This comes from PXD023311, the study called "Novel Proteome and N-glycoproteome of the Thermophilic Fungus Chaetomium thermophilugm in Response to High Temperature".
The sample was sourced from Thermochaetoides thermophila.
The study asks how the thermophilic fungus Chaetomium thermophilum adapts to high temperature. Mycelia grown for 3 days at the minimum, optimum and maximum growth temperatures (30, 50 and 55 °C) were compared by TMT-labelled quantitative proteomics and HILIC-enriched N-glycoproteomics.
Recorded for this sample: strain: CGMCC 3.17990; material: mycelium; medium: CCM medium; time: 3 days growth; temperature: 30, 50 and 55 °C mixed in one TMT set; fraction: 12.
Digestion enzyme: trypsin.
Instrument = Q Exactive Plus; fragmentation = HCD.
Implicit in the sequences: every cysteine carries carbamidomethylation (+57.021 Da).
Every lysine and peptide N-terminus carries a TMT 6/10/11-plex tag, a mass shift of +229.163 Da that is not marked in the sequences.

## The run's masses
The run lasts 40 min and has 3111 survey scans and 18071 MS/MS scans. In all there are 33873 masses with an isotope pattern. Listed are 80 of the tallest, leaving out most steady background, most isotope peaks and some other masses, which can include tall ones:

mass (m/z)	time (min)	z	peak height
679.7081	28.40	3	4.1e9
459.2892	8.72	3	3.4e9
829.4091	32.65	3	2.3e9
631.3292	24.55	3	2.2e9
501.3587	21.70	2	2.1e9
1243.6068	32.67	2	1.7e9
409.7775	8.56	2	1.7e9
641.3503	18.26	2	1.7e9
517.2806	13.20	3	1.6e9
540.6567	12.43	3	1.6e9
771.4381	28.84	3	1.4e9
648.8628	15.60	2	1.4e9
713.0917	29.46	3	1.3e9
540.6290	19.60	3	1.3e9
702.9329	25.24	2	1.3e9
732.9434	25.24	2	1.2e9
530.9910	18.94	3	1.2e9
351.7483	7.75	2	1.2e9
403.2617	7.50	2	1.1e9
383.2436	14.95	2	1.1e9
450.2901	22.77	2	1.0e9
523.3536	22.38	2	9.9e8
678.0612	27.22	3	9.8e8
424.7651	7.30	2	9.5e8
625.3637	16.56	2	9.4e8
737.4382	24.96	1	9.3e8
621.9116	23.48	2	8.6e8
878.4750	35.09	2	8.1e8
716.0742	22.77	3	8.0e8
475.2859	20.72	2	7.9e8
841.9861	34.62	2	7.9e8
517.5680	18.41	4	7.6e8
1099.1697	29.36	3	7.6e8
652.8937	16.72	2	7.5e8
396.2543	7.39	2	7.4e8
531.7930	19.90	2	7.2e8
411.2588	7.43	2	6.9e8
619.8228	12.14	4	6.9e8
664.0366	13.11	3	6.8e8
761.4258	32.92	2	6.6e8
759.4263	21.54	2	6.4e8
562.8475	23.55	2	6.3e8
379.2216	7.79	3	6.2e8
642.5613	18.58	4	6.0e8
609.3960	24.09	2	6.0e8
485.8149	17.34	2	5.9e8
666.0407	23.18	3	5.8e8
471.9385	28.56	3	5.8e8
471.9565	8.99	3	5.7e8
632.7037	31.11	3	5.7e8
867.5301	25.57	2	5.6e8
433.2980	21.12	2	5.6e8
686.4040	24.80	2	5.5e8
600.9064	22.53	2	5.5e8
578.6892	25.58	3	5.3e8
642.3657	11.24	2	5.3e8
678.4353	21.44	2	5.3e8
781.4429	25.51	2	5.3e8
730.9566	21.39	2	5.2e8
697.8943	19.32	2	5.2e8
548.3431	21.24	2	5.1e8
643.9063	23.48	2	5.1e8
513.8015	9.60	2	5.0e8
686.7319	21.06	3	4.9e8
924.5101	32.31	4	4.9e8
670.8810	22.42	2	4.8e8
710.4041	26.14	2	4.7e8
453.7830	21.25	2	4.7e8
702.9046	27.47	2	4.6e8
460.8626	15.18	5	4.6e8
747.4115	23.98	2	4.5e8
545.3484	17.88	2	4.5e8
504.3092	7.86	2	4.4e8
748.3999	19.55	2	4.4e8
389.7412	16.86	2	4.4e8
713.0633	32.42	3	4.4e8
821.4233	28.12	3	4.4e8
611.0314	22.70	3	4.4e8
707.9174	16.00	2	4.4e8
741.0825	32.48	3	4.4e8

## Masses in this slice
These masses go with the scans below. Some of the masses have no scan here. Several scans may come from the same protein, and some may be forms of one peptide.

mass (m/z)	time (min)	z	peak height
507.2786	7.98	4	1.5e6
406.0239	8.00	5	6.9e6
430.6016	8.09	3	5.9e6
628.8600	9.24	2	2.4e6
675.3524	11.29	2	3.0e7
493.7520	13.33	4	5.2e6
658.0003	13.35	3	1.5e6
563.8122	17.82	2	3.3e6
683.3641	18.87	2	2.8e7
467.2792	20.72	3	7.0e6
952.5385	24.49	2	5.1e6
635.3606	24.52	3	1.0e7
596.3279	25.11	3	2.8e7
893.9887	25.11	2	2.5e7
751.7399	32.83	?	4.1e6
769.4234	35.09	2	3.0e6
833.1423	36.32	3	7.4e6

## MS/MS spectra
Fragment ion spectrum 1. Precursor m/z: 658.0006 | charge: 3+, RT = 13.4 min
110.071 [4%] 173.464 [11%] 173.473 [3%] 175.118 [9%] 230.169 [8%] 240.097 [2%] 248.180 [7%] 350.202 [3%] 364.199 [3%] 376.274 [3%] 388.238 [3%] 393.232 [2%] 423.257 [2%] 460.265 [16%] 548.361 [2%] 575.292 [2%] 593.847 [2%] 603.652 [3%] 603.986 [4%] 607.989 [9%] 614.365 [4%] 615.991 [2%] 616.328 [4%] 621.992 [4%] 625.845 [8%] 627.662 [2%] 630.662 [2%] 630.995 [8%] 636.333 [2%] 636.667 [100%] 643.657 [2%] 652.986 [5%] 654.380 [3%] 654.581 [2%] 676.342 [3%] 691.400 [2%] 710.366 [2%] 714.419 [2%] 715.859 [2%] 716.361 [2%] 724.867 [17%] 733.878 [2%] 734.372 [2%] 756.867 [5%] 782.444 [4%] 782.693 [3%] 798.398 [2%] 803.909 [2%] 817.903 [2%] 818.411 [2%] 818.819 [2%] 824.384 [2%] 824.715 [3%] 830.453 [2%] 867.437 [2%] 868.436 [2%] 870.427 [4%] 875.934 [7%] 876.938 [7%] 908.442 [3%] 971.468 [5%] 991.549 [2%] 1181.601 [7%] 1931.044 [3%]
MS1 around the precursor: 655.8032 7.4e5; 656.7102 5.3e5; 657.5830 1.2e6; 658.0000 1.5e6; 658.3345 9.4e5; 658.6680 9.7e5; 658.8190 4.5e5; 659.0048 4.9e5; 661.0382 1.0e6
Proposed sequence: M[Oxidation]EREPLTGHTDWVR (confidence 0.99)
From: Protein transport protein SEC13 (SEC13, G0SA60, Chaetomium thermophilum)
Ions assigned:
110.071 [4%](imm H) 173.464 [11%](?) 173.473 [3%](?) 175.118 [9%](y1+) 230.169 [8%](intact tag) 240.097 [2%](?) 248.180 [7%](?) 350.202 [3%](?) 364.199 [3%](?) 376.274 [3%](?) 388.238 [3%](?) 393.232 [2%](?) 423.257 [2%](?) 460.265 [16%](y3+) 548.361 [2%](?) 575.292 [2%](y4+) 593.847 [2%](?) 603.652 [3%](?) 603.986 [4%](?) 607.989 [9%](?) 614.365 [4%](?) 615.991 [2%](?) 616.328 [4%](?) 621.992 [4%](?) 625.845 [8%](?) 627.662 [2%](?) 630.662 [2%](?) 630.995 [8%](?) 636.333 [2%](?) 636.667 [100%](precursor-CH4SO+++) 643.657 [2%](?) 652.986 [5%](?) 654.380 [3%](?) 654.581 [2%](?) 676.342 [3%](y5+) 691.400 [2%](?) 710.366 [2%](?) 714.419 [2%](?) 715.859 [2%](?) 716.361 [2%](?) 724.867 [17%](y12-H2O++) 733.878 [2%](y12++) 734.372 [2%](?) 756.867 [5%](b11++) 782.444 [4%](?) 782.693 [3%](?) 798.398 [2%](y13++) 803.909 [2%](?) 817.903 [2%](?) 818.411 [2%](?) 818.819 [2%](?) 824.384 [2%](?) 824.715 [3%](?) 830.453 [2%](?) 867.437 [2%](?) 868.436 [2%](?) 870.427 [4%](y7+) 875.934 [7%](?) 876.938 [7%](?) 908.442 [3%](?) 971.468 [5%](y8+) 991.549 [2%](?) 1181.601 [7%](y10+) 1931.044 [3%](?)

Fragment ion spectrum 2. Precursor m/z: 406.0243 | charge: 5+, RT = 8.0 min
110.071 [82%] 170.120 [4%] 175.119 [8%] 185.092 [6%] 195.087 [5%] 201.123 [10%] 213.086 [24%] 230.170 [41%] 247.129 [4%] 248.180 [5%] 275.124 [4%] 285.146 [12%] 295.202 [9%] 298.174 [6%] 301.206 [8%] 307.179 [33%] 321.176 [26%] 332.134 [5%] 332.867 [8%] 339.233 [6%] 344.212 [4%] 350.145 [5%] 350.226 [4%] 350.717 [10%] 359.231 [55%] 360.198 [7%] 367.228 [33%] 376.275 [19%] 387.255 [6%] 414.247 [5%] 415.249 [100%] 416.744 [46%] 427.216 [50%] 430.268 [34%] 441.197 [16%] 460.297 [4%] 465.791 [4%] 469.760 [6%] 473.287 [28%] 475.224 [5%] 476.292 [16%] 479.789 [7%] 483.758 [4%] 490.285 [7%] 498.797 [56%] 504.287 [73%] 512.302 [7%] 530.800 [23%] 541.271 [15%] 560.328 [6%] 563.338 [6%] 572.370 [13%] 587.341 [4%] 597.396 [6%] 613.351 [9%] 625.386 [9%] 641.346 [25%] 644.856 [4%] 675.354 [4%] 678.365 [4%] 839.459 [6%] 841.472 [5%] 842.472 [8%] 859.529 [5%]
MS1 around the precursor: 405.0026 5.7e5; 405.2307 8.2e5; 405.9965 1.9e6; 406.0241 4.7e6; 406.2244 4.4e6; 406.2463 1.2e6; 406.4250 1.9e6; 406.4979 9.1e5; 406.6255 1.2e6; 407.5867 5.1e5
Proposed sequence: HHHPDIDLDQGRK (confidence 0.99)
From: Proteasome subunit beta (CTHT_0065060, G0SG52, Chaetomium thermophilum)
Ions assigned:
110.071 [82%](imm H) 170.120 [4%](?) 175.119 [8%](?) 185.092 [6%](internal PD-CO) 195.087 [5%](?) 201.123 [10%](?) 213.086 [24%](internal PD) 230.170 [41%](intact tag) 247.129 [4%](internal HH-CO) 248.180 [5%](?) 275.124 [4%](internal HH) 285.146 [12%](b5+++) 295.202 [9%](y3++) 298.174 [6%](?) 301.206 [8%](?) 307.179 [33%](?) 321.176 [26%](b3++) 332.134 [5%](?) 332.867 [8%](?) 339.233 [6%](a1+) 344.212 [4%](?) 350.145 [5%](internal HPD) 350.226 [4%](?) 350.717 [10%](y4-NH3++) 359.231 [55%](y4++) 360.198 [7%](?) 367.228 [33%](b1+) 376.275 [19%](y1+) 387.255 [6%](?) 414.247 [5%](?) 415.249 [100%](?) 416.744 [46%](y5++) 427.216 [50%](b5++) 430.268 [34%](?) 441.197 [16%](internal PDID) 460.297 [4%](?) 465.791 [4%](?) 469.760 [6%](?) 473.287 [28%](y6++) 475.224 [5%](?) 476.292 [16%](a2+) 479.789 [7%](?) 483.758 [4%](b6++) 490.285 [7%](?) 498.797 [56%](?) 504.287 [73%](b2+) 512.302 [7%](?) 530.800 [23%](y7++) 541.271 [15%](b7++) 560.328 [6%](?) 563.338 [6%](?) 572.370 [13%](y3-NH3+) 587.341 [4%](y8++) 597.396 [6%](?) 613.351 [9%](a3+) 625.386 [9%](?) 641.346 [25%](b3+) 644.856 [4%](y9++) 675.354 [4%](?) 678.365 [4%](?) 839.459 [6%](?) 841.472 [5%](?) 842.472 [8%](?) 859.529 [5%](?)

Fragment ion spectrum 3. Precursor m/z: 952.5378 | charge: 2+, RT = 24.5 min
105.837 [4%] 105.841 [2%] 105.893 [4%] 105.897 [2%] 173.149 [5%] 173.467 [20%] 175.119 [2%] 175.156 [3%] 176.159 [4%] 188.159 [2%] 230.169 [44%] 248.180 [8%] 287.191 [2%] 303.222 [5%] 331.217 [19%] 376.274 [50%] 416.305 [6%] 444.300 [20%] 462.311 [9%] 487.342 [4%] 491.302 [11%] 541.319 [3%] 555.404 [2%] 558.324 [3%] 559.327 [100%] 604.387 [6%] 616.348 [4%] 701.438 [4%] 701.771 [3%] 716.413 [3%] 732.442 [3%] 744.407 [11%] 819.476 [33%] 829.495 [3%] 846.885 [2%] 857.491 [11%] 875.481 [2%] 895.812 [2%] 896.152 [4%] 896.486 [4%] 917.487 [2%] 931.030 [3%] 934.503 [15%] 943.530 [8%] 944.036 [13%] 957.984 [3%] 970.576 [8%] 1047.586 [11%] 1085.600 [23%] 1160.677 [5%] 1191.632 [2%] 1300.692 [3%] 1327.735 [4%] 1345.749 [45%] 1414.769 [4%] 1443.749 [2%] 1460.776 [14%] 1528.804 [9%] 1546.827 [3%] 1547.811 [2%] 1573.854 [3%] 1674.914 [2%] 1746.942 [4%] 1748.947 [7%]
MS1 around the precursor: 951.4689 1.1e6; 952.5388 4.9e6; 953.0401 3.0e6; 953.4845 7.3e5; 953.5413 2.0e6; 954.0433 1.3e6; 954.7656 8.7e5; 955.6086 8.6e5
Proposed sequence: TLN[Deamidated]GQIIDSQLDK (confidence 0.99)
From: Nucleoporin NUP170 (NUP170, G0S7B6, Chaetomium thermophilum)
Ions assigned:
105.837 [4%](?) 105.841 [2%](?) 105.893 [4%](?) 105.897 [2%](?) 173.149 [5%](?) 173.467 [20%](?) 175.119 [2%](?) 175.156 [3%](?) 176.159 [4%](?) 188.159 [2%](?) 230.169 [44%](intact tag) 248.180 [8%](?) 287.191 [2%](?) 303.222 [5%](a1+) 331.217 [19%](b1+) 376.274 [50%](y1+) 416.305 [6%](a2+) 444.300 [20%](b2+) 462.311 [9%](?) 487.342 [4%](?) 491.302 [11%](y2+) 541.319 [3%](b3-H2O+) 555.404 [2%](?) 558.324 [3%](?) 559.327 [100%](b3+) 604.387 [6%](y3+) 616.348 [4%](b4+) 701.438 [4%](?) 701.771 [3%](?) 716.413 [3%](a5+) 732.442 [3%](y4+) 744.407 [11%](b5+) 819.476 [33%](y5+) 829.495 [3%](a6+) 846.885 [2%](?) 857.491 [11%](b6+) 875.481 [2%](?) 895.812 [2%](?) 896.152 [4%](?) 896.486 [4%](?) 917.487 [2%](?) 931.030 [3%](?) 934.503 [15%](y6+) 943.530 [8%](precursor-H2O++) 944.036 [13%](precursor-H2O++ isotope) 957.984 [3%](?) 970.576 [8%](b7+) 1047.586 [11%](y7+) 1085.600 [23%](b8+) 1160.677 [5%](y8+) 1191.632 [2%](?) 1300.692 [3%](b10+) 1327.735 [4%](y10-H2O+) 1345.749 [45%](y10+) 1414.769 [4%](?) 1443.749 [2%](y11-NH3+) 1460.776 [14%](y11+) 1528.804 [9%](b12+) 1546.827 [3%](?) 1547.811 [2%](?) 1573.854 [3%](y12+) 1674.914 [2%](?) 1746.942 [4%](?) 1748.947 [7%](?)

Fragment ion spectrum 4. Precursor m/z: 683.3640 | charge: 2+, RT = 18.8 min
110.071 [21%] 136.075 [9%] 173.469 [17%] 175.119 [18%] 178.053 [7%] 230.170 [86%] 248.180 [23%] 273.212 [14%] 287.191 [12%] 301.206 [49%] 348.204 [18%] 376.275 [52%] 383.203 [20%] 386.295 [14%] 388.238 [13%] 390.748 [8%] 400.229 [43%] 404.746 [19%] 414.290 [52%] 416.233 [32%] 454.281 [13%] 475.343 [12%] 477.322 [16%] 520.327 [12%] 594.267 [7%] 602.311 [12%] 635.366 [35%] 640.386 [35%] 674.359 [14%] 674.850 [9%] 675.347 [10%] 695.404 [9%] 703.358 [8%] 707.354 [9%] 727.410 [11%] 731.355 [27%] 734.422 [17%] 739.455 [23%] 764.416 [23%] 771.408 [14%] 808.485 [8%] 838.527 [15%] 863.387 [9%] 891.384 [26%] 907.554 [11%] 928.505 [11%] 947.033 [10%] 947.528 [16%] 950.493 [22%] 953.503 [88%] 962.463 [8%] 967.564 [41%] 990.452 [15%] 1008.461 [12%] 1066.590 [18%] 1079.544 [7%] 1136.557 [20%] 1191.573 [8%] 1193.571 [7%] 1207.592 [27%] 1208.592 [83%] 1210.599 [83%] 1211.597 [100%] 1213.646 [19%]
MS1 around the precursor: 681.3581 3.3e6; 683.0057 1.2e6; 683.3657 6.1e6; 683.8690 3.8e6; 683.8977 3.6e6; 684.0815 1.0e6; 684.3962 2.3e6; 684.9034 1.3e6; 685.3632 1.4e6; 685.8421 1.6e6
Proposed sequence: GEWECVK (confidence 0.99)
From: Protein transport protein SEC13 (SEC13, G0SA60, Chaetomium thermophilum)
Ions assigned:
110.071 [21%](?) 136.075 [9%](?) 173.469 [17%](?) 175.119 [18%](?) 178.053 [7%](?) 230.170 [86%](intact tag) 248.180 [23%](?) 273.212 [14%](?) 287.191 [12%](b1+) 301.206 [49%](?) 348.204 [18%](?) 376.275 [52%](y1+) 383.203 [20%](?) 386.295 [14%](?) 388.238 [13%](a2+) 390.748 [8%](?) 400.229 [43%](?) 404.746 [19%](?) 414.290 [52%](?) 416.233 [32%](b2+) 454.281 [13%](?) 475.343 [12%](y2+) 477.322 [16%](?) 520.327 [12%](?) 594.267 [7%](?) 602.311 [12%](b3+) 635.366 [35%](?) 640.386 [35%](?) 674.359 [14%](precursor-H2O++) 674.850 [9%](precursor-NH3++) 675.347 [10%](precursor-NH3++ isotope) 695.404 [9%](?) 703.358 [8%](a4+) 707.354 [9%](?) 727.410 [11%](?) 731.355 [27%](b4+) 734.422 [17%](?) 739.455 [23%](?) 764.416 [23%](y4+) 771.408 [14%](?) 808.485 [8%](?) 838.527 [15%](?) 863.387 [9%](a5+) 891.384 [26%](b5+) 907.554 [11%](?) 928.505 [11%](?) 947.033 [10%](?) 947.528 [16%](?) 950.493 [22%](y5+) 953.503 [88%](?) 962.463 [8%](a6+) 967.564 [41%](?) 990.452 [15%](b6+) 1008.461 [12%](?) 1066.590 [18%](?) 1079.544 [7%](y6+) 1136.557 [20%](?) 1191.573 [8%](?) 1193.571 [7%](?) 1207.592 [27%](?) 1208.592 [83%](?) 1210.599 [83%](?) 1211.597 [100%](?) 1213.646 [19%](?)

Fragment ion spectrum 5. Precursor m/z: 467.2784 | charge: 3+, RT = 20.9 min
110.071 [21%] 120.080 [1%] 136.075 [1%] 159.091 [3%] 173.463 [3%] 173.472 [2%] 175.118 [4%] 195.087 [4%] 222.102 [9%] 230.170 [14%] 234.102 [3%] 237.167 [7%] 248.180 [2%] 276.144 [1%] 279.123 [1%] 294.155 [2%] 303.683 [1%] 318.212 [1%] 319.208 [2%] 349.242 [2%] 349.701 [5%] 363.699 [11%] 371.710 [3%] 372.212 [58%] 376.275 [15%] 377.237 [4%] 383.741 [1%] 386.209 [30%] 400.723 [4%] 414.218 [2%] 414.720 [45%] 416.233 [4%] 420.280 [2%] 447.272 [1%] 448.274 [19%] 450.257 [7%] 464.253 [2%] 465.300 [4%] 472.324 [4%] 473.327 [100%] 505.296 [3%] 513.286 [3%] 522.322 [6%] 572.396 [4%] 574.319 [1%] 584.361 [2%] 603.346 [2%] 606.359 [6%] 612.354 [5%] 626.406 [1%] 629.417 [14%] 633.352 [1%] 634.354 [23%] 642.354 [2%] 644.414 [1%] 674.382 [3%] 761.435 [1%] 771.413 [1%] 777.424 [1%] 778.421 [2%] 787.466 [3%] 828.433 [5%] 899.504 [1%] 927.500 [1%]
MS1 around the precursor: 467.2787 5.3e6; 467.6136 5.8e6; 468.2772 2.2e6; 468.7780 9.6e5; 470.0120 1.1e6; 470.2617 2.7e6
Proposed sequence: FAWHGVPK (confidence 0.99)
From: mRNA N(6)-methyladenine demethylase (CTHT_0041830, G0SAC9, Chaetomium thermophilum)
Ions assigned:
110.071 [21%](imm H) 120.080 [1%](imm F) 136.075 [1%](?) 159.091 [3%](imm W) 173.463 [3%](?) 173.472 [2%](?) 175.118 [4%](?) 195.087 [4%](internal HG) 222.102 [9%](?) 230.170 [14%](intact tag) 234.102 [3%](?) 237.167 [7%](y2++) 248.180 [2%](?) 276.144 [1%](?) 279.123 [1%](?) 294.155 [2%](internal HGV) 303.683 [1%](?) 318.212 [1%](?) 319.208 [2%](?) 349.242 [2%](a1+) 349.701 [5%](?) 363.699 [11%](?) 371.710 [3%](?) 372.212 [58%](?) 376.275 [15%](y1+) 377.237 [4%](b1+) 383.741 [1%](y5++) 386.209 [30%](b4++) 400.723 [4%](?) 414.218 [2%](?) 414.720 [45%](b5++) 416.233 [4%](?) 420.280 [2%](a2+) 447.272 [1%](?) 448.274 [19%](b2+) 450.257 [7%](?) 464.253 [2%](b6++) 465.300 [4%](?) 472.324 [4%](?) 473.327 [100%](y2+) 505.296 [3%](?) 513.286 [3%](?) 522.322 [6%](?) 572.396 [4%](y3+) 574.319 [1%](?) 584.361 [2%](?) 603.346 [2%](?) 606.359 [6%](a3+) 612.354 [5%](?) 626.406 [1%](?) 629.417 [14%](y4+) 633.352 [1%](?) 634.354 [23%](b3+) 642.354 [2%](?) 644.414 [1%](?) 674.382 [3%](?) 761.435 [1%](?) 771.413 [1%](b4+) 777.424 [1%](?) 778.421 [2%](?) 787.466 [3%](?) 828.433 [5%](b5+) 899.504 [1%](a6+) 927.500 [1%](b6+)

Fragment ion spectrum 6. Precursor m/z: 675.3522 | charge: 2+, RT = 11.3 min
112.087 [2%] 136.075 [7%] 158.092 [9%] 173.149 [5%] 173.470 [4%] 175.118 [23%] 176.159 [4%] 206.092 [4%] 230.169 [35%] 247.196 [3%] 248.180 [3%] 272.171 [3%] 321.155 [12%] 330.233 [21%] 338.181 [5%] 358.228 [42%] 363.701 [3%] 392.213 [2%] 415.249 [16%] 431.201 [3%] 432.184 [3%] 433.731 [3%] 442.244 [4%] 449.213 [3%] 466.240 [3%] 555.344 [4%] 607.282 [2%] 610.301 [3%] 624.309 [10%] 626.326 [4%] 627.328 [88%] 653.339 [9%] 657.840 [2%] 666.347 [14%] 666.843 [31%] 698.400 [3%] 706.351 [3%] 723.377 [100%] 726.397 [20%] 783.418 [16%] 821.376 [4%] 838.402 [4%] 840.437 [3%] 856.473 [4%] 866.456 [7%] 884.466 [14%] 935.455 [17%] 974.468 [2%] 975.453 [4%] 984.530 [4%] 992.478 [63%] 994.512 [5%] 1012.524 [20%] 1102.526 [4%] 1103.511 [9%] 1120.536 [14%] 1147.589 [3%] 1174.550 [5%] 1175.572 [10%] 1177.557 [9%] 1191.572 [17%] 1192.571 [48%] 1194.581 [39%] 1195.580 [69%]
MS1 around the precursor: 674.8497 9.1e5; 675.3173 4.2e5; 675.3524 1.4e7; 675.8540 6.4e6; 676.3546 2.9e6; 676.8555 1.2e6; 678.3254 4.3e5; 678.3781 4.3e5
Proposed sequence: QGPDVGTQYR (confidence 0.99)
From: peptide-methionine (S)-S-oxide reductase (CTHT_0074160, G0SI17, Chaetomium thermophilum)
Ions assigned:
112.087 [2%](imm R-NH3) 136.075 [7%](imm Y) 158.092 [9%](y1-NH3+) 173.149 [5%](?) 173.470 [4%](?) 175.118 [23%](y1+) 176.159 [4%](?) 206.092 [4%](?) 230.169 [35%](intact tag) 247.196 [3%](?) 248.180 [3%](?) 272.171 [3%](?) 321.155 [12%](y2-NH3+) 330.233 [21%](a1+) 338.181 [5%](y2+) 358.228 [42%](b1+) 363.701 [3%](?) 392.213 [2%](?) 415.249 [16%](b2+) 431.201 [3%](?) 432.184 [3%](?) 433.731 [3%](?) 442.244 [4%](?) 449.213 [3%](y3-NH3+) 466.240 [3%](y3+) 555.344 [4%](?) 607.282 [2%](y5-NH3+) 610.301 [3%](b4-NH3+) 624.309 [10%](y5+) 626.326 [4%](?) 627.328 [88%](b4+) 653.339 [9%](?) 657.840 [2%](?) 666.347 [14%](precursor-H2O++) 666.843 [31%](precursor-NH3++) 698.400 [3%](a5+) 706.351 [3%](y6-NH3+) 723.377 [100%](y6+) 726.397 [20%](b5+) 783.418 [16%](b6+) 821.376 [4%](y7-NH3+) 838.402 [4%](y7+) 840.437 [3%](?) 856.473 [4%](a7+) 866.456 [7%](b7-H2O+) 884.466 [14%](b7+) 935.455 [17%](y8+) 974.468 [2%](y9-H2O+) 975.453 [4%](y9-NH3+) 984.530 [4%](a8+) 992.478 [63%](y9+) 994.512 [5%](b8-H2O+) 1012.524 [20%](b8+) 1102.526 [4%](?) 1103.511 [9%](?) 1120.536 [14%](?) 1147.589 [3%](?) 1174.550 [5%](?) 1175.572 [10%](?) 1177.557 [9%](?) 1191.572 [17%](?) 1192.571 [48%](?) 1194.581 [39%](?) 1195.580 [69%](?)

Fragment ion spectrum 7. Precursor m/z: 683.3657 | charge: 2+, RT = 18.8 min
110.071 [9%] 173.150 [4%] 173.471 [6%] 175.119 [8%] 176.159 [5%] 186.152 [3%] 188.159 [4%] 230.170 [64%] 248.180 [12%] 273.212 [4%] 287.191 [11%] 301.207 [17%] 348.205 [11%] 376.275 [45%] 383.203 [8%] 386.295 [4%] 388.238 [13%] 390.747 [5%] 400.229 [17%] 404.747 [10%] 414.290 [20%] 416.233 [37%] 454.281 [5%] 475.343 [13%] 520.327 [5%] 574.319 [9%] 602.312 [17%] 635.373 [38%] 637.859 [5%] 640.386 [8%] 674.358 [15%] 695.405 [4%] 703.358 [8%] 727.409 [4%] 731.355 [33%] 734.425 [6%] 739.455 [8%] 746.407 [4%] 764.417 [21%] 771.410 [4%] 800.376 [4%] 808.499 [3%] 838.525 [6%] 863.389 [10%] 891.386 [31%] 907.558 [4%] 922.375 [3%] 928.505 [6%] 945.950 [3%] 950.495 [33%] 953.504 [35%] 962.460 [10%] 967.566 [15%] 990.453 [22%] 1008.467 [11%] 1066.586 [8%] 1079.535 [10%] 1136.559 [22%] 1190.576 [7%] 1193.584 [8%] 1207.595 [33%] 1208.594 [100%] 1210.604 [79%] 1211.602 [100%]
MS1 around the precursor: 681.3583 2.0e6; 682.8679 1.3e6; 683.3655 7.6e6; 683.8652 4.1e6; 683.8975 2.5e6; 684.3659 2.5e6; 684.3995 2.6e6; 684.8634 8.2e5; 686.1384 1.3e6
The same precursor as scan 4 and at about the same time. Shared peaks include that scan's b4+, b5+, b6+, y1+, y2+, y4+, y5+ and y6+.
Proposed sequence: GEWECVK (confidence 0.99)
From: Protein transport protein SEC13 (SEC13, G0SA60, Chaetomium thermophilum)
Ions assigned:
110.071 [9%](?) 173.150 [4%](?) 173.471 [6%](?) 175.119 [8%](?) 176.159 [5%](?) 186.152 [3%](?) 188.159 [4%](?) 230.170 [64%](intact tag) 248.180 [12%](?) 273.212 [4%](?) 287.191 [11%](b1+) 301.207 [17%](?) 348.205 [11%](?) 376.275 [45%](y1+) 383.203 [8%](?) 386.295 [4%](?) 388.238 [13%](a2+) 390.747 [5%](?) 400.229 [17%](?) 404.747 [10%](?) 414.290 [20%](?) 416.233 [37%](b2+) 454.281 [5%](?) 475.343 [13%](y2+) 520.327 [5%](?) 574.319 [9%](a3+) 602.312 [17%](b3+) 635.373 [38%](y3+) 637.859 [5%](?) 640.386 [8%](?) 674.358 [15%](precursor-H2O++) 695.405 [4%](?) 703.358 [8%](a4+) 727.409 [4%](?) 731.355 [33%](b4+) 734.425 [6%](?) 739.455 [8%](?) 746.407 [4%](y4-H2O+) 764.417 [21%](y4+) 771.410 [4%](?) 800.376 [4%](?) 808.499 [3%](?) 838.525 [6%](?) 863.389 [10%](a5+) 891.386 [31%](b5+) 907.558 [4%](?) 922.375 [3%](?) 928.505 [6%](?) 945.950 [3%](?) 950.495 [33%](y5+) 953.504 [35%](?) 962.460 [10%](a6+) 967.566 [15%](?) 990.453 [22%](b6+) 1008.467 [11%](?) 1066.586 [8%](?) 1079.535 [10%](y6+) 1136.559 [22%](?) 1190.576 [7%](?) 1193.584 [8%](?) 1207.595 [33%](?) 1208.594 [100%](?) 1210.604 [79%](?) 1211.602 [100%](?)

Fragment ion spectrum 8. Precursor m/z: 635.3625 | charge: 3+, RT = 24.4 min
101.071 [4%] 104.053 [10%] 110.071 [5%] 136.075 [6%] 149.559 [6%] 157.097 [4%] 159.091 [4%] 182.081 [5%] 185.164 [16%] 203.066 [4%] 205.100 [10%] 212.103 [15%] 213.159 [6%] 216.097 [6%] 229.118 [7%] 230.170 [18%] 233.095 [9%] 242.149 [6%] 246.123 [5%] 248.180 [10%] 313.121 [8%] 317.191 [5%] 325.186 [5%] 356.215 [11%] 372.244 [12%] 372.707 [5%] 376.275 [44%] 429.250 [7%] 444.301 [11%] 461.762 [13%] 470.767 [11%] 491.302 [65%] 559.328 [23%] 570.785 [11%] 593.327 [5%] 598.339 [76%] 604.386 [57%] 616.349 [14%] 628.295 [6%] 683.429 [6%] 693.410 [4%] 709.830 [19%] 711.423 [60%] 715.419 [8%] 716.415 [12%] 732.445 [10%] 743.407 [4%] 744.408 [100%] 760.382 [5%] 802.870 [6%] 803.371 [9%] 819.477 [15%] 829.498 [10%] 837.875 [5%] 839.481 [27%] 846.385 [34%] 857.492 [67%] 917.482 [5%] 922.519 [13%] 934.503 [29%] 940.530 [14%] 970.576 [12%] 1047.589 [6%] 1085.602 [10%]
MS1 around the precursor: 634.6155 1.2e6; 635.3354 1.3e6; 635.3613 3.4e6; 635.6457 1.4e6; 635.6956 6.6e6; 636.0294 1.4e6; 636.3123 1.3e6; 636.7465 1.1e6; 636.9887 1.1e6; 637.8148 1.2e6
The same neutral mass as scan 3, in a different charge state and at about the same time. Recurring here: scan 3's b8+, y1+, y2+, y3+, y4+, y5+, y6+ and y7+.
Proposed sequence: TLN[Deamidated]GQIIDSQLDK (confidence 0.99)
From: Nucleoporin NUP170 (NUP170, G0S7B6, Chaetomium thermophilum)
Ions assigned:
101.071 [4%](imm Q) 104.053 [10%](?) 110.071 [5%](?) 136.075 [6%](?) 149.559 [6%](?) 157.097 [4%](?) 159.091 [4%](?) 182.081 [5%](?) 185.164 [16%](?) 203.066 [4%](internal DS) 205.100 [10%](?) 212.103 [15%](?) 213.159 [6%](?) 216.097 [6%](internal SQ) 229.118 [7%](internal LN[Deamidated]) 230.170 [18%](intact tag) 233.095 [9%](?) 242.149 [6%](internal QI) 246.123 [5%](?) 248.180 [10%](?) 313.121 [8%](?) 317.191 [5%](?) 325.186 [5%](?) 356.215 [11%](?) 372.244 [12%](?) 372.707 [5%](?) 376.275 [44%](y1+) 429.250 [7%](?) 444.301 [11%](b2+) 461.762 [13%](?) 470.767 [11%](?) 491.302 [65%](y2+) 559.328 [23%](b3+) 570.785 [11%](?) 593.327 [5%](?) 598.339 [76%](b4-H2O+) 604.386 [57%](y3+) 616.349 [14%](b4+) 628.295 [6%](?) 683.429 [6%](?) 693.410 [4%](?) 709.830 [19%](?) 711.423 [60%](?) 715.419 [8%](y4-NH3+) 716.415 [12%](a5+) 732.445 [10%](y4+) 743.407 [4%](?) 744.408 [100%](b5+) 760.382 [5%](?) 802.870 [6%](?) 803.371 [9%](?) 819.477 [15%](y5+) 829.498 [10%](a6+) 837.875 [5%](?) 839.481 [27%](b6-H2O+) 846.385 [34%](?) 857.492 [67%](b6+) 917.482 [5%](y6-NH3+) 922.519 [13%](?) 934.503 [29%](y6+) 940.530 [14%](?) 970.576 [12%](b7+) 1047.589 [6%](y7+) 1085.602 [10%](b8+)

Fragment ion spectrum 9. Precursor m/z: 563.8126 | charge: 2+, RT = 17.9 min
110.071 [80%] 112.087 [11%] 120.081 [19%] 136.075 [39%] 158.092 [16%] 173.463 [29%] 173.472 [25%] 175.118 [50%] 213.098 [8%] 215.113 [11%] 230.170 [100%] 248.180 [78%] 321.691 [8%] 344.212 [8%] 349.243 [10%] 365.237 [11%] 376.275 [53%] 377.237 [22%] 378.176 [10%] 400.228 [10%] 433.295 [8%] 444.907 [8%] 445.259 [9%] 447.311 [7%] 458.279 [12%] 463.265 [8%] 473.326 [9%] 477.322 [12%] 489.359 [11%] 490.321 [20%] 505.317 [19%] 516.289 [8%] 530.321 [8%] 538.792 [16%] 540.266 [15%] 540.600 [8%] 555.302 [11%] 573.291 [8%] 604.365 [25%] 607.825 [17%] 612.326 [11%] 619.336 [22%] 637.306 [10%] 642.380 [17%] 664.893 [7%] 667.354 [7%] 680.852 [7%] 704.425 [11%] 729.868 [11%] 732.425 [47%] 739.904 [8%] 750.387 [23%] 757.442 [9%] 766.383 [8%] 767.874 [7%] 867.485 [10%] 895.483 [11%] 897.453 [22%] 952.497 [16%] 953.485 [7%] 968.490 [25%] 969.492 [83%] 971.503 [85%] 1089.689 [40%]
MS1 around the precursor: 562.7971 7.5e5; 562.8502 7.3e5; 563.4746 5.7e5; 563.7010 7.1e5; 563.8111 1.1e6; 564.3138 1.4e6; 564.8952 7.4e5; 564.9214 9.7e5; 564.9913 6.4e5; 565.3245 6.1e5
Proposed sequence: FINQYGR (confidence 0.99)
From: Nucleoporin NUP170 (NUP170, G0S7B6, Chaetomium thermophilum)
Ions assigned:
110.071 [80%](?) 112.087 [11%](imm R-NH3) 120.081 [19%](imm F) 136.075 [39%](imm Y) 158.092 [16%](y1-NH3+) 173.463 [29%](?) 173.472 [25%](?) 175.118 [50%](y1+) 213.098 [8%](?) 215.113 [11%](y2-NH3+) 230.170 [100%](intact tag) 248.180 [78%](?) 321.691 [8%](?) 344.212 [8%](?) 349.243 [10%](a1+) 365.237 [11%](?) 376.275 [53%](?) 377.237 [22%](b1+) 378.176 [10%](y3-NH3+) 400.228 [10%](?) 433.295 [8%](?) 444.907 [8%](?) 445.259 [9%](?) 447.311 [7%](?) 458.279 [12%](?) 463.265 [8%](?) 473.326 [9%](?) 477.322 [12%](?) 489.359 [11%](?) 490.321 [20%](b2+) 505.317 [19%](?) 516.289 [8%](?) 530.321 [8%](?) 538.792 [16%](?) 540.266 [15%](?) 540.600 [8%](?) 555.302 [11%](precursor-NH3++) 573.291 [8%](?) 604.365 [25%](b3+) 607.825 [17%](?) 612.326 [11%](?) 619.336 [22%](?) 637.306 [10%](y5+) 642.380 [17%](?) 664.893 [7%](?) 667.354 [7%](?) 680.852 [7%](?) 704.425 [11%](a4+) 729.868 [11%](?) 732.425 [47%](b4+) 739.904 [8%](?) 750.387 [23%](y6+) 757.442 [9%](?) 766.383 [8%](?) 767.874 [7%](?) 867.485 [10%](a5+) 895.483 [11%](b5+) 897.453 [22%](?) 952.497 [16%](b6+) 953.485 [7%](?) 968.490 [25%](?) 969.492 [83%](?) 971.503 [85%](?) 1089.689 [40%](?)

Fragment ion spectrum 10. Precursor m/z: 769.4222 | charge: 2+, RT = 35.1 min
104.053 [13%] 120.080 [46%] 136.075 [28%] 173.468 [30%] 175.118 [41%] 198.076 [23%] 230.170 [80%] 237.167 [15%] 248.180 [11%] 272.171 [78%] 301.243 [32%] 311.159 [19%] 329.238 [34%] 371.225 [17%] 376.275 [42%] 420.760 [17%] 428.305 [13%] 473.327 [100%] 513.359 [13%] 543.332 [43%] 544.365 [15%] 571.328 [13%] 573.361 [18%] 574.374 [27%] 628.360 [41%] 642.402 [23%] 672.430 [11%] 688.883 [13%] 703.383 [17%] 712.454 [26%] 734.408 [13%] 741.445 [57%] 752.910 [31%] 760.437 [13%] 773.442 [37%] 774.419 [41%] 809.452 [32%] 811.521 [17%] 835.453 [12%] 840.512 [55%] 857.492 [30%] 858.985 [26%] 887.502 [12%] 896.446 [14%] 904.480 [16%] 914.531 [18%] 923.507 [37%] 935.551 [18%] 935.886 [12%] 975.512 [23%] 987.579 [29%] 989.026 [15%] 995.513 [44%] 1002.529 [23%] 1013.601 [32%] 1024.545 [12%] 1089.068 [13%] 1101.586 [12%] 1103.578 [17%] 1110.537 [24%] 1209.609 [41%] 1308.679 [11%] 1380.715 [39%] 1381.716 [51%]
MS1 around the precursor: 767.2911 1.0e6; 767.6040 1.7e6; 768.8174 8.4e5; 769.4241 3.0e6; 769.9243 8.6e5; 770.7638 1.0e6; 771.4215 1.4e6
Proposed sequence: VVDVMMAQFLR (confidence 0.99)
From: Putative sister chromatid cohesion protein (CTHT_0022910, G0S4I1, Chaetomium thermophilum)
Ions assigned:
104.053 [13%](imm M) 120.080 [46%](imm F) 136.075 [28%](?) 173.468 [30%](?) 175.118 [41%](y1+) 198.076 [23%](?) 230.170 [80%](intact tag) 237.167 [15%](?) 248.180 [11%](?) 272.171 [78%](?) 301.243 [32%](a1+) 311.159 [19%](?) 329.238 [34%](b1+) 371.225 [17%](?) 376.275 [42%](?) 420.760 [17%](?) 428.305 [13%](b2+) 473.327 [100%](?) 513.359 [13%](?) 543.332 [43%](b3+) 544.365 [15%](?) 571.328 [13%](?) 573.361 [18%](?) 574.374 [27%](?) 628.360 [41%](?) 642.402 [23%](b4+) 672.430 [11%](?) 688.883 [13%](?) 703.383 [17%](?) 712.454 [26%](?) 734.408 [13%](?) 741.445 [57%](?) 752.910 [31%](?) 760.437 [13%](?) 773.442 [37%](b5+) 774.419 [41%](?) 809.452 [32%](?) 811.521 [17%](?) 835.453 [12%](?) 840.512 [55%](?) 857.492 [30%](?) 858.985 [26%](?) 887.502 [12%](?) 896.446 [14%](y7+) 904.480 [16%](b6+) 914.531 [18%](?) 923.507 [37%](?) 935.551 [18%](?) 935.886 [12%](?) 975.512 [23%](b7+) 987.579 [29%](?) 989.026 [15%](?) 995.513 [44%](y8+) 1002.529 [23%](?) 1013.601 [32%](?) 1024.545 [12%](?) 1089.068 [13%](?) 1101.586 [12%](?) 1103.578 [17%](b8+) 1110.537 [24%](y9+) 1209.609 [41%](y10+) 1308.679 [11%](?) 1380.715 [39%](?) 1381.716 [51%](?)

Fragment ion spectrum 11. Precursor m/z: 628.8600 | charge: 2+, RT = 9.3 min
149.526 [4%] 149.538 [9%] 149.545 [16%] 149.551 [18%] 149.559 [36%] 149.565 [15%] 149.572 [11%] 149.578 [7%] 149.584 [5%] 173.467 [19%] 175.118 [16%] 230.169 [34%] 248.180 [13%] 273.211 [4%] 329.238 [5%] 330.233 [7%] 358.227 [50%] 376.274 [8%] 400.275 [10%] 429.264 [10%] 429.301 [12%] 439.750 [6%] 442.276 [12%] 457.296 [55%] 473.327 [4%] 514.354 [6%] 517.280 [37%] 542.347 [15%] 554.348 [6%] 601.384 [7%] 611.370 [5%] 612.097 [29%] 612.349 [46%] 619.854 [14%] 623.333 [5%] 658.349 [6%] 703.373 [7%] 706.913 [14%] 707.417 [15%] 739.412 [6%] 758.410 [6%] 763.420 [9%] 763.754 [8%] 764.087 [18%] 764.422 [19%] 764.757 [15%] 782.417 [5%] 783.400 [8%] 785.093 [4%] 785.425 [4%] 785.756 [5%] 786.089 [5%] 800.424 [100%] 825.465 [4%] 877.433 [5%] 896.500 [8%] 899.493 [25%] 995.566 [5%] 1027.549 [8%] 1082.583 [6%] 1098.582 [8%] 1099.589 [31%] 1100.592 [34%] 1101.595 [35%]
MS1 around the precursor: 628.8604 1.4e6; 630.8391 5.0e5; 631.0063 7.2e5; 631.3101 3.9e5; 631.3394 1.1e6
Proposed sequence: QVPPSSAVSR (confidence 0.99)
From: Zn(2)-C6 fungal-type domain-containing protein (CTHT_0031690, G0S4N9, Chaetomium thermophilum)
Ions assigned:
149.526 [4%](?) 149.538 [9%](?) 149.545 [16%](?) 149.551 [18%](?) 149.559 [36%](?) 149.565 [15%](?) 149.572 [11%](?) 149.578 [7%](?) 149.584 [5%](?) 173.467 [19%](?) 175.118 [16%](y1+) 230.169 [34%](intact tag) 248.180 [13%](?) 273.211 [4%](?) 329.238 [5%](?) 330.233 [7%](a1+) 358.227 [50%](b1+) 376.274 [8%](?) 400.275 [10%](?) 429.264 [10%](?) 429.301 [12%](a2+) 439.750 [6%](?) 442.276 [12%](?) 457.296 [55%](b2+) 473.327 [4%](?) 514.354 [6%](?) 517.280 [37%](?) 542.347 [15%](?) 554.348 [6%](b3+) 601.384 [7%](?) 611.370 [5%](?) 612.097 [29%](?) 612.349 [46%](?) 619.854 [14%](precursor-H2O++) 623.333 [5%](?) 658.349 [6%](?) 703.373 [7%](y7+) 706.913 [14%](?) 707.417 [15%](?) 739.412 [6%](?) 758.410 [6%](?) 763.420 [9%](?) 763.754 [8%](?) 764.087 [18%](?) 764.422 [19%](?) 764.757 [15%](?) 782.417 [5%](y8-H2O+) 783.400 [8%](y8-NH3+) 785.093 [4%](?) 785.425 [4%](?) 785.756 [5%](?) 786.089 [5%](?) 800.424 [100%](y8+) 825.465 [4%](b6+) 877.433 [5%](?) 896.500 [8%](b7+) 899.493 [25%](y9+) 995.566 [5%](b8+) 1027.549 [8%](?) 1082.583 [6%](?) 1098.582 [8%](?) 1099.589 [31%](?) 1100.592 [34%](?) 1101.595 [35%](?)

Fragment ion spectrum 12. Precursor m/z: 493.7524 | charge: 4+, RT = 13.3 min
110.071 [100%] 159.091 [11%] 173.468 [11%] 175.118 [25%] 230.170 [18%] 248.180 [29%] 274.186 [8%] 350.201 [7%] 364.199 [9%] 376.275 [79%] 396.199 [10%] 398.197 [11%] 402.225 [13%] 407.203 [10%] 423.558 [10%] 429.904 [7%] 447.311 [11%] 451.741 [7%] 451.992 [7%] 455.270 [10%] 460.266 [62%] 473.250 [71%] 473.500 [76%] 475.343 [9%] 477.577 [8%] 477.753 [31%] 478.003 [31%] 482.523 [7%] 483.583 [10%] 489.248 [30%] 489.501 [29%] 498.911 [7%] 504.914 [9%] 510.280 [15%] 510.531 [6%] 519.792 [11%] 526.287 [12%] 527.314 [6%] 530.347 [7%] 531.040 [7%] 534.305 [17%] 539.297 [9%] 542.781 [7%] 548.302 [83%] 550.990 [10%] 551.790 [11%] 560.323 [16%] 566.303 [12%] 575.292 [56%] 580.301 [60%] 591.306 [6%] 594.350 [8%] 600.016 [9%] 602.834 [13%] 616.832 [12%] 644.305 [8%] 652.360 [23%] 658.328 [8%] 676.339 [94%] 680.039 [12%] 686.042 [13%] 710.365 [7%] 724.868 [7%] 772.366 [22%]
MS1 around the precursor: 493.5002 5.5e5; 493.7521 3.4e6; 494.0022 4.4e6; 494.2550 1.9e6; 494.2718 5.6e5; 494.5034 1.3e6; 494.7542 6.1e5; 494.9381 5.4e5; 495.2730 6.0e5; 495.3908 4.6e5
The same neutral mass as scan 1, in a different charge state and at about the same time. The peaks in common include scan 1's y1+, y3+, y4+ and y5+.
Proposed sequence: M[Oxidation]EREPLTGHTDWVR (confidence 0.99)
From: Protein transport protein SEC13 (SEC13, G0SA60, Chaetomium thermophilum)
Ions assigned:
110.071 [100%](imm H) 159.091 [11%](imm W) 173.468 [11%](?) 175.118 [25%](y1+) 230.170 [18%](intact tag) 248.180 [29%](?) 274.186 [8%](y2+) 350.201 [7%](?) 364.199 [9%](?) 376.275 [79%](?) 396.199 [10%](b4++) 398.197 [11%](y6-H2O++) 402.225 [13%](?) 407.203 [10%](y6++) 423.558 [10%](?) 429.904 [7%](?) 447.311 [11%](?) 451.741 [7%](?) 451.992 [7%](?) 455.270 [10%](?) 460.266 [62%](y3+) 473.250 [71%](?) 473.500 [76%](?) 475.343 [9%](?) 477.577 [8%](?) 477.753 [31%](precursor-CH4SO++++) 478.003 [31%](precursor-CH4SO++++ isotope) 482.523 [7%](?) 483.583 [10%](?) 489.248 [30%](precursor-H2O++++) 489.501 [29%](precursor-H2O++++ isotope) 498.911 [7%](?) 504.914 [9%](b11+++) 510.280 [15%](?) 510.531 [6%](?) 519.792 [11%](?) 526.287 [12%](?) 527.314 [6%](?) 530.347 [7%](?) 531.040 [7%](?) 534.305 [17%](?) 539.297 [9%](?) 542.781 [7%](y9++) 548.302 [83%](?) 550.990 [10%](?) 551.790 [11%](b7++) 560.323 [16%](?) 566.303 [12%](?) 575.292 [56%](y4+) 580.301 [60%](b8++) 591.306 [6%](y10++) 594.350 [8%](?) 600.016 [9%](?) 602.834 [13%](?) 616.832 [12%](?) 644.305 [8%](?) 652.360 [23%](?) 658.328 [8%](y5-H2O+) 676.339 [94%](y5+) 680.039 [12%](?) 686.042 [13%](?) 710.365 [7%](?) 724.868 [7%](y12-H2O++) 772.366 [22%](?)

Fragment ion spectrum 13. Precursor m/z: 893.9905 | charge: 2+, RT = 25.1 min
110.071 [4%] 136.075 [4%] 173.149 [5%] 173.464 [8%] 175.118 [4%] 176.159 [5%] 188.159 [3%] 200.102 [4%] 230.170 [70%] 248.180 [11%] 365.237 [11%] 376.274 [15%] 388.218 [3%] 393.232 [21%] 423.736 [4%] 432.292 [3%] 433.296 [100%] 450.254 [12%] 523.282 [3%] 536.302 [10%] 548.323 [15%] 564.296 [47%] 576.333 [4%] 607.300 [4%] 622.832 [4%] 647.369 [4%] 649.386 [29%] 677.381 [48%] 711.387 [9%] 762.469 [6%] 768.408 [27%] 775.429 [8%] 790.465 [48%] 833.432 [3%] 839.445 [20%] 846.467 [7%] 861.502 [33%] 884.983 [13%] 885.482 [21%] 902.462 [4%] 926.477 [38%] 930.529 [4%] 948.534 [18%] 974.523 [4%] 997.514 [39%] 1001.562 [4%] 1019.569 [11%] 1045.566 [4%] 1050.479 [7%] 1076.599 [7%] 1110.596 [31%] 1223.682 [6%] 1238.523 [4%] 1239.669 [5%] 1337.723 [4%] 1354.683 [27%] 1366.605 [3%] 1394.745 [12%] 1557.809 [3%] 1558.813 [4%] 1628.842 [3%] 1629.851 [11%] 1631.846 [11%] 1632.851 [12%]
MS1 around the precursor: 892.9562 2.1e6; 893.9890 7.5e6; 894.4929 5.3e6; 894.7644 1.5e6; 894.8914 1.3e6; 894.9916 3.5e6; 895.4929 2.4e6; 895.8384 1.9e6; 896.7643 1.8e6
Proposed sequence: YGNILASAGYDGK (confidence 0.99)
From: Protein transport protein SEC13 (SEC13, G0SA60, Chaetomium thermophilum)
Ions assigned:
110.071 [4%](?) 136.075 [4%](imm Y) 173.149 [5%](?) 173.464 [8%](?) 175.118 [4%](?) 176.159 [5%](?) 188.159 [3%](?) 200.102 [4%](?) 230.170 [70%](intact tag) 248.180 [11%](?) 365.237 [11%](a1+) 376.274 [15%](y1+) 388.218 [3%](?) 393.232 [21%](b1+) 423.736 [4%](?) 432.292 [3%](?) 433.296 [100%](y2+) 450.254 [12%](b2+) 523.282 [3%](?) 536.302 [10%](a3+) 548.323 [15%](y3+) 564.296 [47%](b3+) 576.333 [4%](?) 607.300 [4%](?) 622.832 [4%](?) 647.369 [4%](?) 649.386 [29%](a4+) 677.381 [48%](b4+) 711.387 [9%](y4+) 762.469 [6%](a5+) 768.408 [27%](y5+) 775.429 [8%](?) 790.465 [48%](b5+) 833.432 [3%](?) 839.445 [20%](y6+) 846.467 [7%](?) 861.502 [33%](b6+) 884.983 [13%](precursor-H2O++) 885.482 [21%](precursor-NH3++) 902.462 [4%](?) 926.477 [38%](y7+) 930.529 [4%](b7-H2O+) 948.534 [18%](b7+) 974.523 [4%](?) 997.514 [39%](y8+) 1001.562 [4%](b8-H2O+) 1019.569 [11%](b8+) 1045.566 [4%](?) 1050.479 [7%](?) 1076.599 [7%](b9+) 1110.596 [31%](y9+) 1223.682 [6%](y10+) 1238.523 [4%](?) 1239.669 [5%](?) 1337.723 [4%](y11+) 1354.683 [27%](b11+) 1366.605 [3%](?) 1394.745 [12%](y12+) 1557.809 [3%](?) 1558.813 [4%](?) 1628.842 [3%](?) 1629.851 [11%](?) 1631.846 [11%](?) 1632.851 [12%](?)

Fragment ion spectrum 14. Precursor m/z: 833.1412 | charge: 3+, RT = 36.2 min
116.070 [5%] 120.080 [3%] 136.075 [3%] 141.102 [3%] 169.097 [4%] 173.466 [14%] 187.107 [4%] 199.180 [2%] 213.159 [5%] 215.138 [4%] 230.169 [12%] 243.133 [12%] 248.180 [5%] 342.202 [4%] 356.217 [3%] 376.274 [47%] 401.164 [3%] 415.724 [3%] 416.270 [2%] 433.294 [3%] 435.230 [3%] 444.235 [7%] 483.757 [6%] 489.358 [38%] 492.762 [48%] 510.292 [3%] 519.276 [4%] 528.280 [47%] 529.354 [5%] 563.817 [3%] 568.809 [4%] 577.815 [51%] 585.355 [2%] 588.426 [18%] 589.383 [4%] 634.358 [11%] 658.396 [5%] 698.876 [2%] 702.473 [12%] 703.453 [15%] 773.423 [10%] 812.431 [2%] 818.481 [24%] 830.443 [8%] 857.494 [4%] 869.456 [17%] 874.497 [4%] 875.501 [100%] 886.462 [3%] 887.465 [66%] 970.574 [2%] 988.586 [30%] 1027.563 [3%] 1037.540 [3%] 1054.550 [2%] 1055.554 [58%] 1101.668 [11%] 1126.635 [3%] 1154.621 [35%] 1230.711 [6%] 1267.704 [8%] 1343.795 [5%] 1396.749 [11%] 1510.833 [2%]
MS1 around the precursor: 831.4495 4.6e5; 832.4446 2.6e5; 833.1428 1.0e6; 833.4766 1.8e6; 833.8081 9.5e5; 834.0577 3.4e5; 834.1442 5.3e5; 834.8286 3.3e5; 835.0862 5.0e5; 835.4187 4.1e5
Proposed sequence: SVLEDGGPAVLEILGDDVLK (confidence 0.99)
From: Isoleucine--tRNA ligase, mitochondrial (CTHT_0073700, G0SHX4, Chaetomium thermophilum)
Ions assigned:
116.070 [5%](?) 120.080 [3%](?) 136.075 [3%](?) 141.102 [3%](internal PA-CO) 169.097 [4%](internal PA) 173.466 [14%](?) 187.107 [4%](?) 199.180 [2%](?) 213.159 [5%](internal VL) 215.138 [4%](internal LE-CO) 230.169 [12%](intact tag) 243.133 [12%](internal LE) 248.180 [5%](?) 342.202 [4%](internal VLE) 356.217 [3%](internal LEI) 376.274 [47%](y1+) 401.164 [3%](internal LGDD) 415.724 [3%](?) 416.270 [2%](b2+) 433.294 [3%](?) 435.230 [3%](?) 444.235 [7%](?) 483.757 [6%](?) 489.358 [38%](y2+) 492.762 [48%](?) 510.292 [3%](internal PAVLE) 519.276 [4%](?) 528.280 [47%](?) 529.354 [5%](b3+) 563.817 [3%](?) 568.809 [4%](?) 577.815 [51%](?) 585.355 [2%](?) 588.426 [18%](y3+) 589.383 [4%](?) 634.358 [11%](?) 658.396 [5%](b4+) 698.876 [2%](?) 702.473 [12%](?) 703.453 [15%](y4+) 773.423 [10%](b5+) 812.431 [2%](b6-H2O+) 818.481 [24%](y5+) 830.443 [8%](b6+) 857.494 [4%](y6-H2O+) 869.456 [17%](b7-H2O+) 874.497 [4%](?) 875.501 [100%](y6+) 886.462 [3%](?) 887.465 [66%](b7+) 970.574 [2%](y7-H2O+) 988.586 [30%](y7+) 1027.563 [3%](a9+) 1037.540 [3%](b9-H2O+) 1054.550 [2%](?) 1055.554 [58%](b9+) 1101.668 [11%](y8+) 1126.635 [3%](a10+) 1154.621 [35%](b10+) 1230.711 [6%](y9+) 1267.704 [8%](b11+) 1343.795 [5%](y10+) 1396.749 [11%](b12+) 1510.833 [2%](?)

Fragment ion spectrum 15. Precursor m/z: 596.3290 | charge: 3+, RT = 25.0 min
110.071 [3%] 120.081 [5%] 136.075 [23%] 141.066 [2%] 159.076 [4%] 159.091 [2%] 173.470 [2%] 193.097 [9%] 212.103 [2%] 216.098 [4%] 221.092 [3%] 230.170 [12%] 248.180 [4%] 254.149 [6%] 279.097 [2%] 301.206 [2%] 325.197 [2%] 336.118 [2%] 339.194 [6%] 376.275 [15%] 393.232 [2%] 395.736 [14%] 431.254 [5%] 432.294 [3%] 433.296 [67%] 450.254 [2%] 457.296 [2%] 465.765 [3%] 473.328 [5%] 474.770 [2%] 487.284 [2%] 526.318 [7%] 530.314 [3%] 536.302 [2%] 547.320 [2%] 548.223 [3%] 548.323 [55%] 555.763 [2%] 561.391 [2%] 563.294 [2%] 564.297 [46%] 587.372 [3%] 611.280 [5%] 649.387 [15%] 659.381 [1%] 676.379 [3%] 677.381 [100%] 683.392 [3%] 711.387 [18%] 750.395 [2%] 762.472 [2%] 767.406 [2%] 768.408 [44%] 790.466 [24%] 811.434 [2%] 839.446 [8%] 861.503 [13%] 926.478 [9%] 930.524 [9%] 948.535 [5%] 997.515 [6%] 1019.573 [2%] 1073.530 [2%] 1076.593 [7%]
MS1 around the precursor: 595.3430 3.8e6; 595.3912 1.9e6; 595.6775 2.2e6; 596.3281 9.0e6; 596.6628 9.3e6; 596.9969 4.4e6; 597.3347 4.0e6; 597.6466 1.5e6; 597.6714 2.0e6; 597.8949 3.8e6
Same neutral mass as scan 13, at another charge and at about the same time. Shared peaks include scan 13's y1+, y2+, y3+, y4+, y5+, y6+, y7+ and y8+.
Proposed sequence: YGNILASAGYDGK (confidence 0.99)
From: Protein transport protein SEC13 (SEC13, G0SA60, Chaetomium thermophilum)
Ions assigned:
110.071 [3%](?) 120.081 [5%](?) 136.075 [23%](imm Y) 141.066 [2%](internal AS-H2O) 159.076 [4%](internal AS) 159.091 [2%](?) 173.470 [2%](?) 193.097 [9%](internal GY-CO) 212.103 [2%](?) 216.098 [4%](internal SAG) 221.092 [3%](internal GY) 230.170 [12%](intact tag) 248.180 [4%](?) 254.149 [6%](?) 279.097 [2%](internal YD) 301.206 [2%](?) 325.197 [2%](?) 336.118 [2%](internal GYD) 339.194 [6%](?) 376.275 [15%](y1+) 393.232 [2%](b1+) 395.736 [14%](?) 431.254 [5%](?) 432.294 [3%](?) 433.296 [67%](y2+) 450.254 [2%](b2+) 457.296 [2%](?) 465.765 [3%](?) 473.328 [5%](?) 474.770 [2%](?) 487.284 [2%](?) 526.318 [7%](?) 530.314 [3%](y3-H2O+) 536.302 [2%](a3+) 547.320 [2%](?) 548.223 [3%](?) 548.323 [55%](y3+) 555.763 [2%](?) 561.391 [2%](?) 563.294 [2%](?) 564.297 [46%](b3+) 587.372 [3%](?) 611.280 [5%](?) 649.387 [15%](a4+) 659.381 [1%](?) 676.379 [3%](?) 677.381 [100%](b4+) 683.392 [3%](?) 711.387 [18%](y4+) 750.395 [2%](y5-H2O+) 762.472 [2%](a5+) 767.406 [2%](?) 768.408 [44%](y5+) 790.466 [24%](b5+) 811.434 [2%](?) 839.446 [8%](y6+) 861.503 [13%](b6+) 926.478 [9%](y7+) 930.524 [9%](b7-H2O+) 948.535 [5%](b7+) 997.515 [6%](y8+) 1019.573 [2%](b8+) 1073.530 [2%](?) 1076.593 [7%](b9+)

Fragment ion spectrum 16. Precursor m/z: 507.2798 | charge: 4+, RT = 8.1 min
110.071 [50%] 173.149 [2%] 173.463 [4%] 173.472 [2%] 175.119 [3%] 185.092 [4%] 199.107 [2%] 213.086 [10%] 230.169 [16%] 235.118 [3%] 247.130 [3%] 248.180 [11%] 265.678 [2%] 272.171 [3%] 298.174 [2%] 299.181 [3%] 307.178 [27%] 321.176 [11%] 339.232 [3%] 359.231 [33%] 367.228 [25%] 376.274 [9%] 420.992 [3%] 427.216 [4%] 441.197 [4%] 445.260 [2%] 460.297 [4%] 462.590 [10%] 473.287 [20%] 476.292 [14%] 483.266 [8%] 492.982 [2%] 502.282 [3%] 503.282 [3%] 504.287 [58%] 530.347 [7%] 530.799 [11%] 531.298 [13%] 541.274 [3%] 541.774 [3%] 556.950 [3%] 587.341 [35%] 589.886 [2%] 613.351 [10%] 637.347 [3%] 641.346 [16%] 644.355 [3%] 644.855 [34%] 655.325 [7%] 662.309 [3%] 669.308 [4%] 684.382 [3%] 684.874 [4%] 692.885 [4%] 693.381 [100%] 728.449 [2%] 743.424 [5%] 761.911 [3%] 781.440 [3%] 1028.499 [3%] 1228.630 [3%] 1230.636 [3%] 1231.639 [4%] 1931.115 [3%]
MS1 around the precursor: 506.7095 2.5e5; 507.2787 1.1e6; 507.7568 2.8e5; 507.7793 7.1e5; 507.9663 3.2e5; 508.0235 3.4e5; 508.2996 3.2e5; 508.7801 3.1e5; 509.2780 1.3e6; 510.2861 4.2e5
The same neutral mass as scan 2, at another charge and at about the same time. Shared peaks include that scan's b5++, b7++, y1+, y4++, y6++, y7++, y8++ and y9++.
Proposed sequence: HHHPDIDLDQGRK (confidence 0.99)
From: Proteasome subunit beta (CTHT_0065060, G0SG52, Chaetomium thermophilum)
Ions assigned:
110.071 [50%](imm H) 173.149 [2%](?) 173.463 [4%](?) 173.472 [2%](?) 175.119 [3%](?) 185.092 [4%](internal PD-CO) 199.107 [2%](?) 213.086 [10%](internal PD) 230.169 [16%](intact tag) 235.118 [3%](internal HP) 247.130 [3%](?) 248.180 [11%](?) 265.678 [2%](?) 272.171 [3%](?) 298.174 [2%](?) 299.181 [3%](?) 307.178 [27%](?) 321.176 [11%](b3++) 339.232 [3%](a1+) 359.231 [33%](y4++) 367.228 [25%](b1+) 376.274 [9%](y1+) 420.992 [3%](?) 427.216 [4%](b5++) 441.197 [4%](internal PDID) 445.260 [2%](?) 460.297 [4%](?) 462.590 [10%](y10+++) 473.287 [20%](y6++) 476.292 [14%](a2+) 483.266 [8%](?) 492.982 [2%](?) 502.282 [3%](?) 503.282 [3%](?) 504.287 [58%](b2+) 530.347 [7%](?) 530.799 [11%](y7++) 531.298 [13%](y7++ isotope) 541.274 [3%](b7++) 541.774 [3%](b7++ isotope) 556.950 [3%](?) 587.341 [35%](y8++) 589.886 [2%](?) 613.351 [10%](a3+) 637.347 [3%](?) 641.346 [16%](b3+) 644.355 [3%](?) 644.855 [34%](y9++) 655.325 [7%](b9++) 662.309 [3%](?) 669.308 [4%](internal PDIDLD) 684.382 [3%](y10-H2O++) 684.874 [4%](y10-NH3++) 692.885 [4%](?) 693.381 [100%](y10++) 728.449 [2%](?) 743.424 [5%](?) 761.911 [3%](y11++) 781.440 [3%](?) 1028.499 [3%](?) 1228.630 [3%](?) 1230.636 [3%](?) 1231.639 [4%](?) 1931.115 [3%](?)

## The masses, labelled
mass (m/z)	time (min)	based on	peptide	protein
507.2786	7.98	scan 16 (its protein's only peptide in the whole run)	HHHPDIDLDQGRK	Proteasome subunit beta (G0SG52) (rests on one peptide)
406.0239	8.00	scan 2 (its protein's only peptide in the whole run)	HHHPDIDLDQGRK	Proteasome subunit beta (G0SG52) (rests on one peptide)
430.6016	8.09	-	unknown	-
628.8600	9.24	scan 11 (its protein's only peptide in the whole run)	QVPPSSAVSR	Zn(2)-C6 fungal-type domain-containing protein (G0S4N9) (rests on one peptide)
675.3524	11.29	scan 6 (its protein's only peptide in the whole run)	QGPDVGTQYR	peptide-methionine (S)-S-oxide reductase (G0SI17) (rests on one peptide)
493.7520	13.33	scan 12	M[Oxidation]EREPLTGHTDWVR	SEC13
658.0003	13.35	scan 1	M[Oxidation]EREPLTGHTDWVR	SEC13
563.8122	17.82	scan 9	FINQYGR	NUP170
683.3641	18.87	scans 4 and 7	GEWECVK	SEC13
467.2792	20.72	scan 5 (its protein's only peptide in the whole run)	FAWHGVPK	mRNA N(6)-methyladenine demethylase (G0SAC9) (rests on one peptide)
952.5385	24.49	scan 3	TLN[Deamidated]GQIIDSQLDK	NUP170
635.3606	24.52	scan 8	TLN[Deamidated]GQIIDSQLDK	NUP170
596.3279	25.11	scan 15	YGNILASAGYDGK	SEC13
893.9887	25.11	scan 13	YGNILASAGYDGK	SEC13
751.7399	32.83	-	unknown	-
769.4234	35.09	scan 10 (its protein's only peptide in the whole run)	VVDVMMAQFLR	Putative sister chromatid cohesion protein (G0S4I1) (rests on one peptide)
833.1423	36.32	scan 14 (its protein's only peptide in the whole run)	SVLEDGGPAVLEILGDDVLK	Isoleucine--tRNA ligase, mitochondrial (G0SHX4) (rests on one peptide)

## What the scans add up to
- Scans 1, 4, 7, 12, 13 and 15: 3 peptides of Protein transport protein SEC13 (SEC13, G0SA60, Chaetomium thermophilum). These scans cover residues 74-86, 208-221 and 298-304 of its 308 residues.
- Scans 3, 8 and 9: 2 peptides of Nucleoporin NUP170 (NUP170, G0S7B6, Chaetomium thermophilum). These scans cover residues 445-457 and 601-607 of its 1416 residues.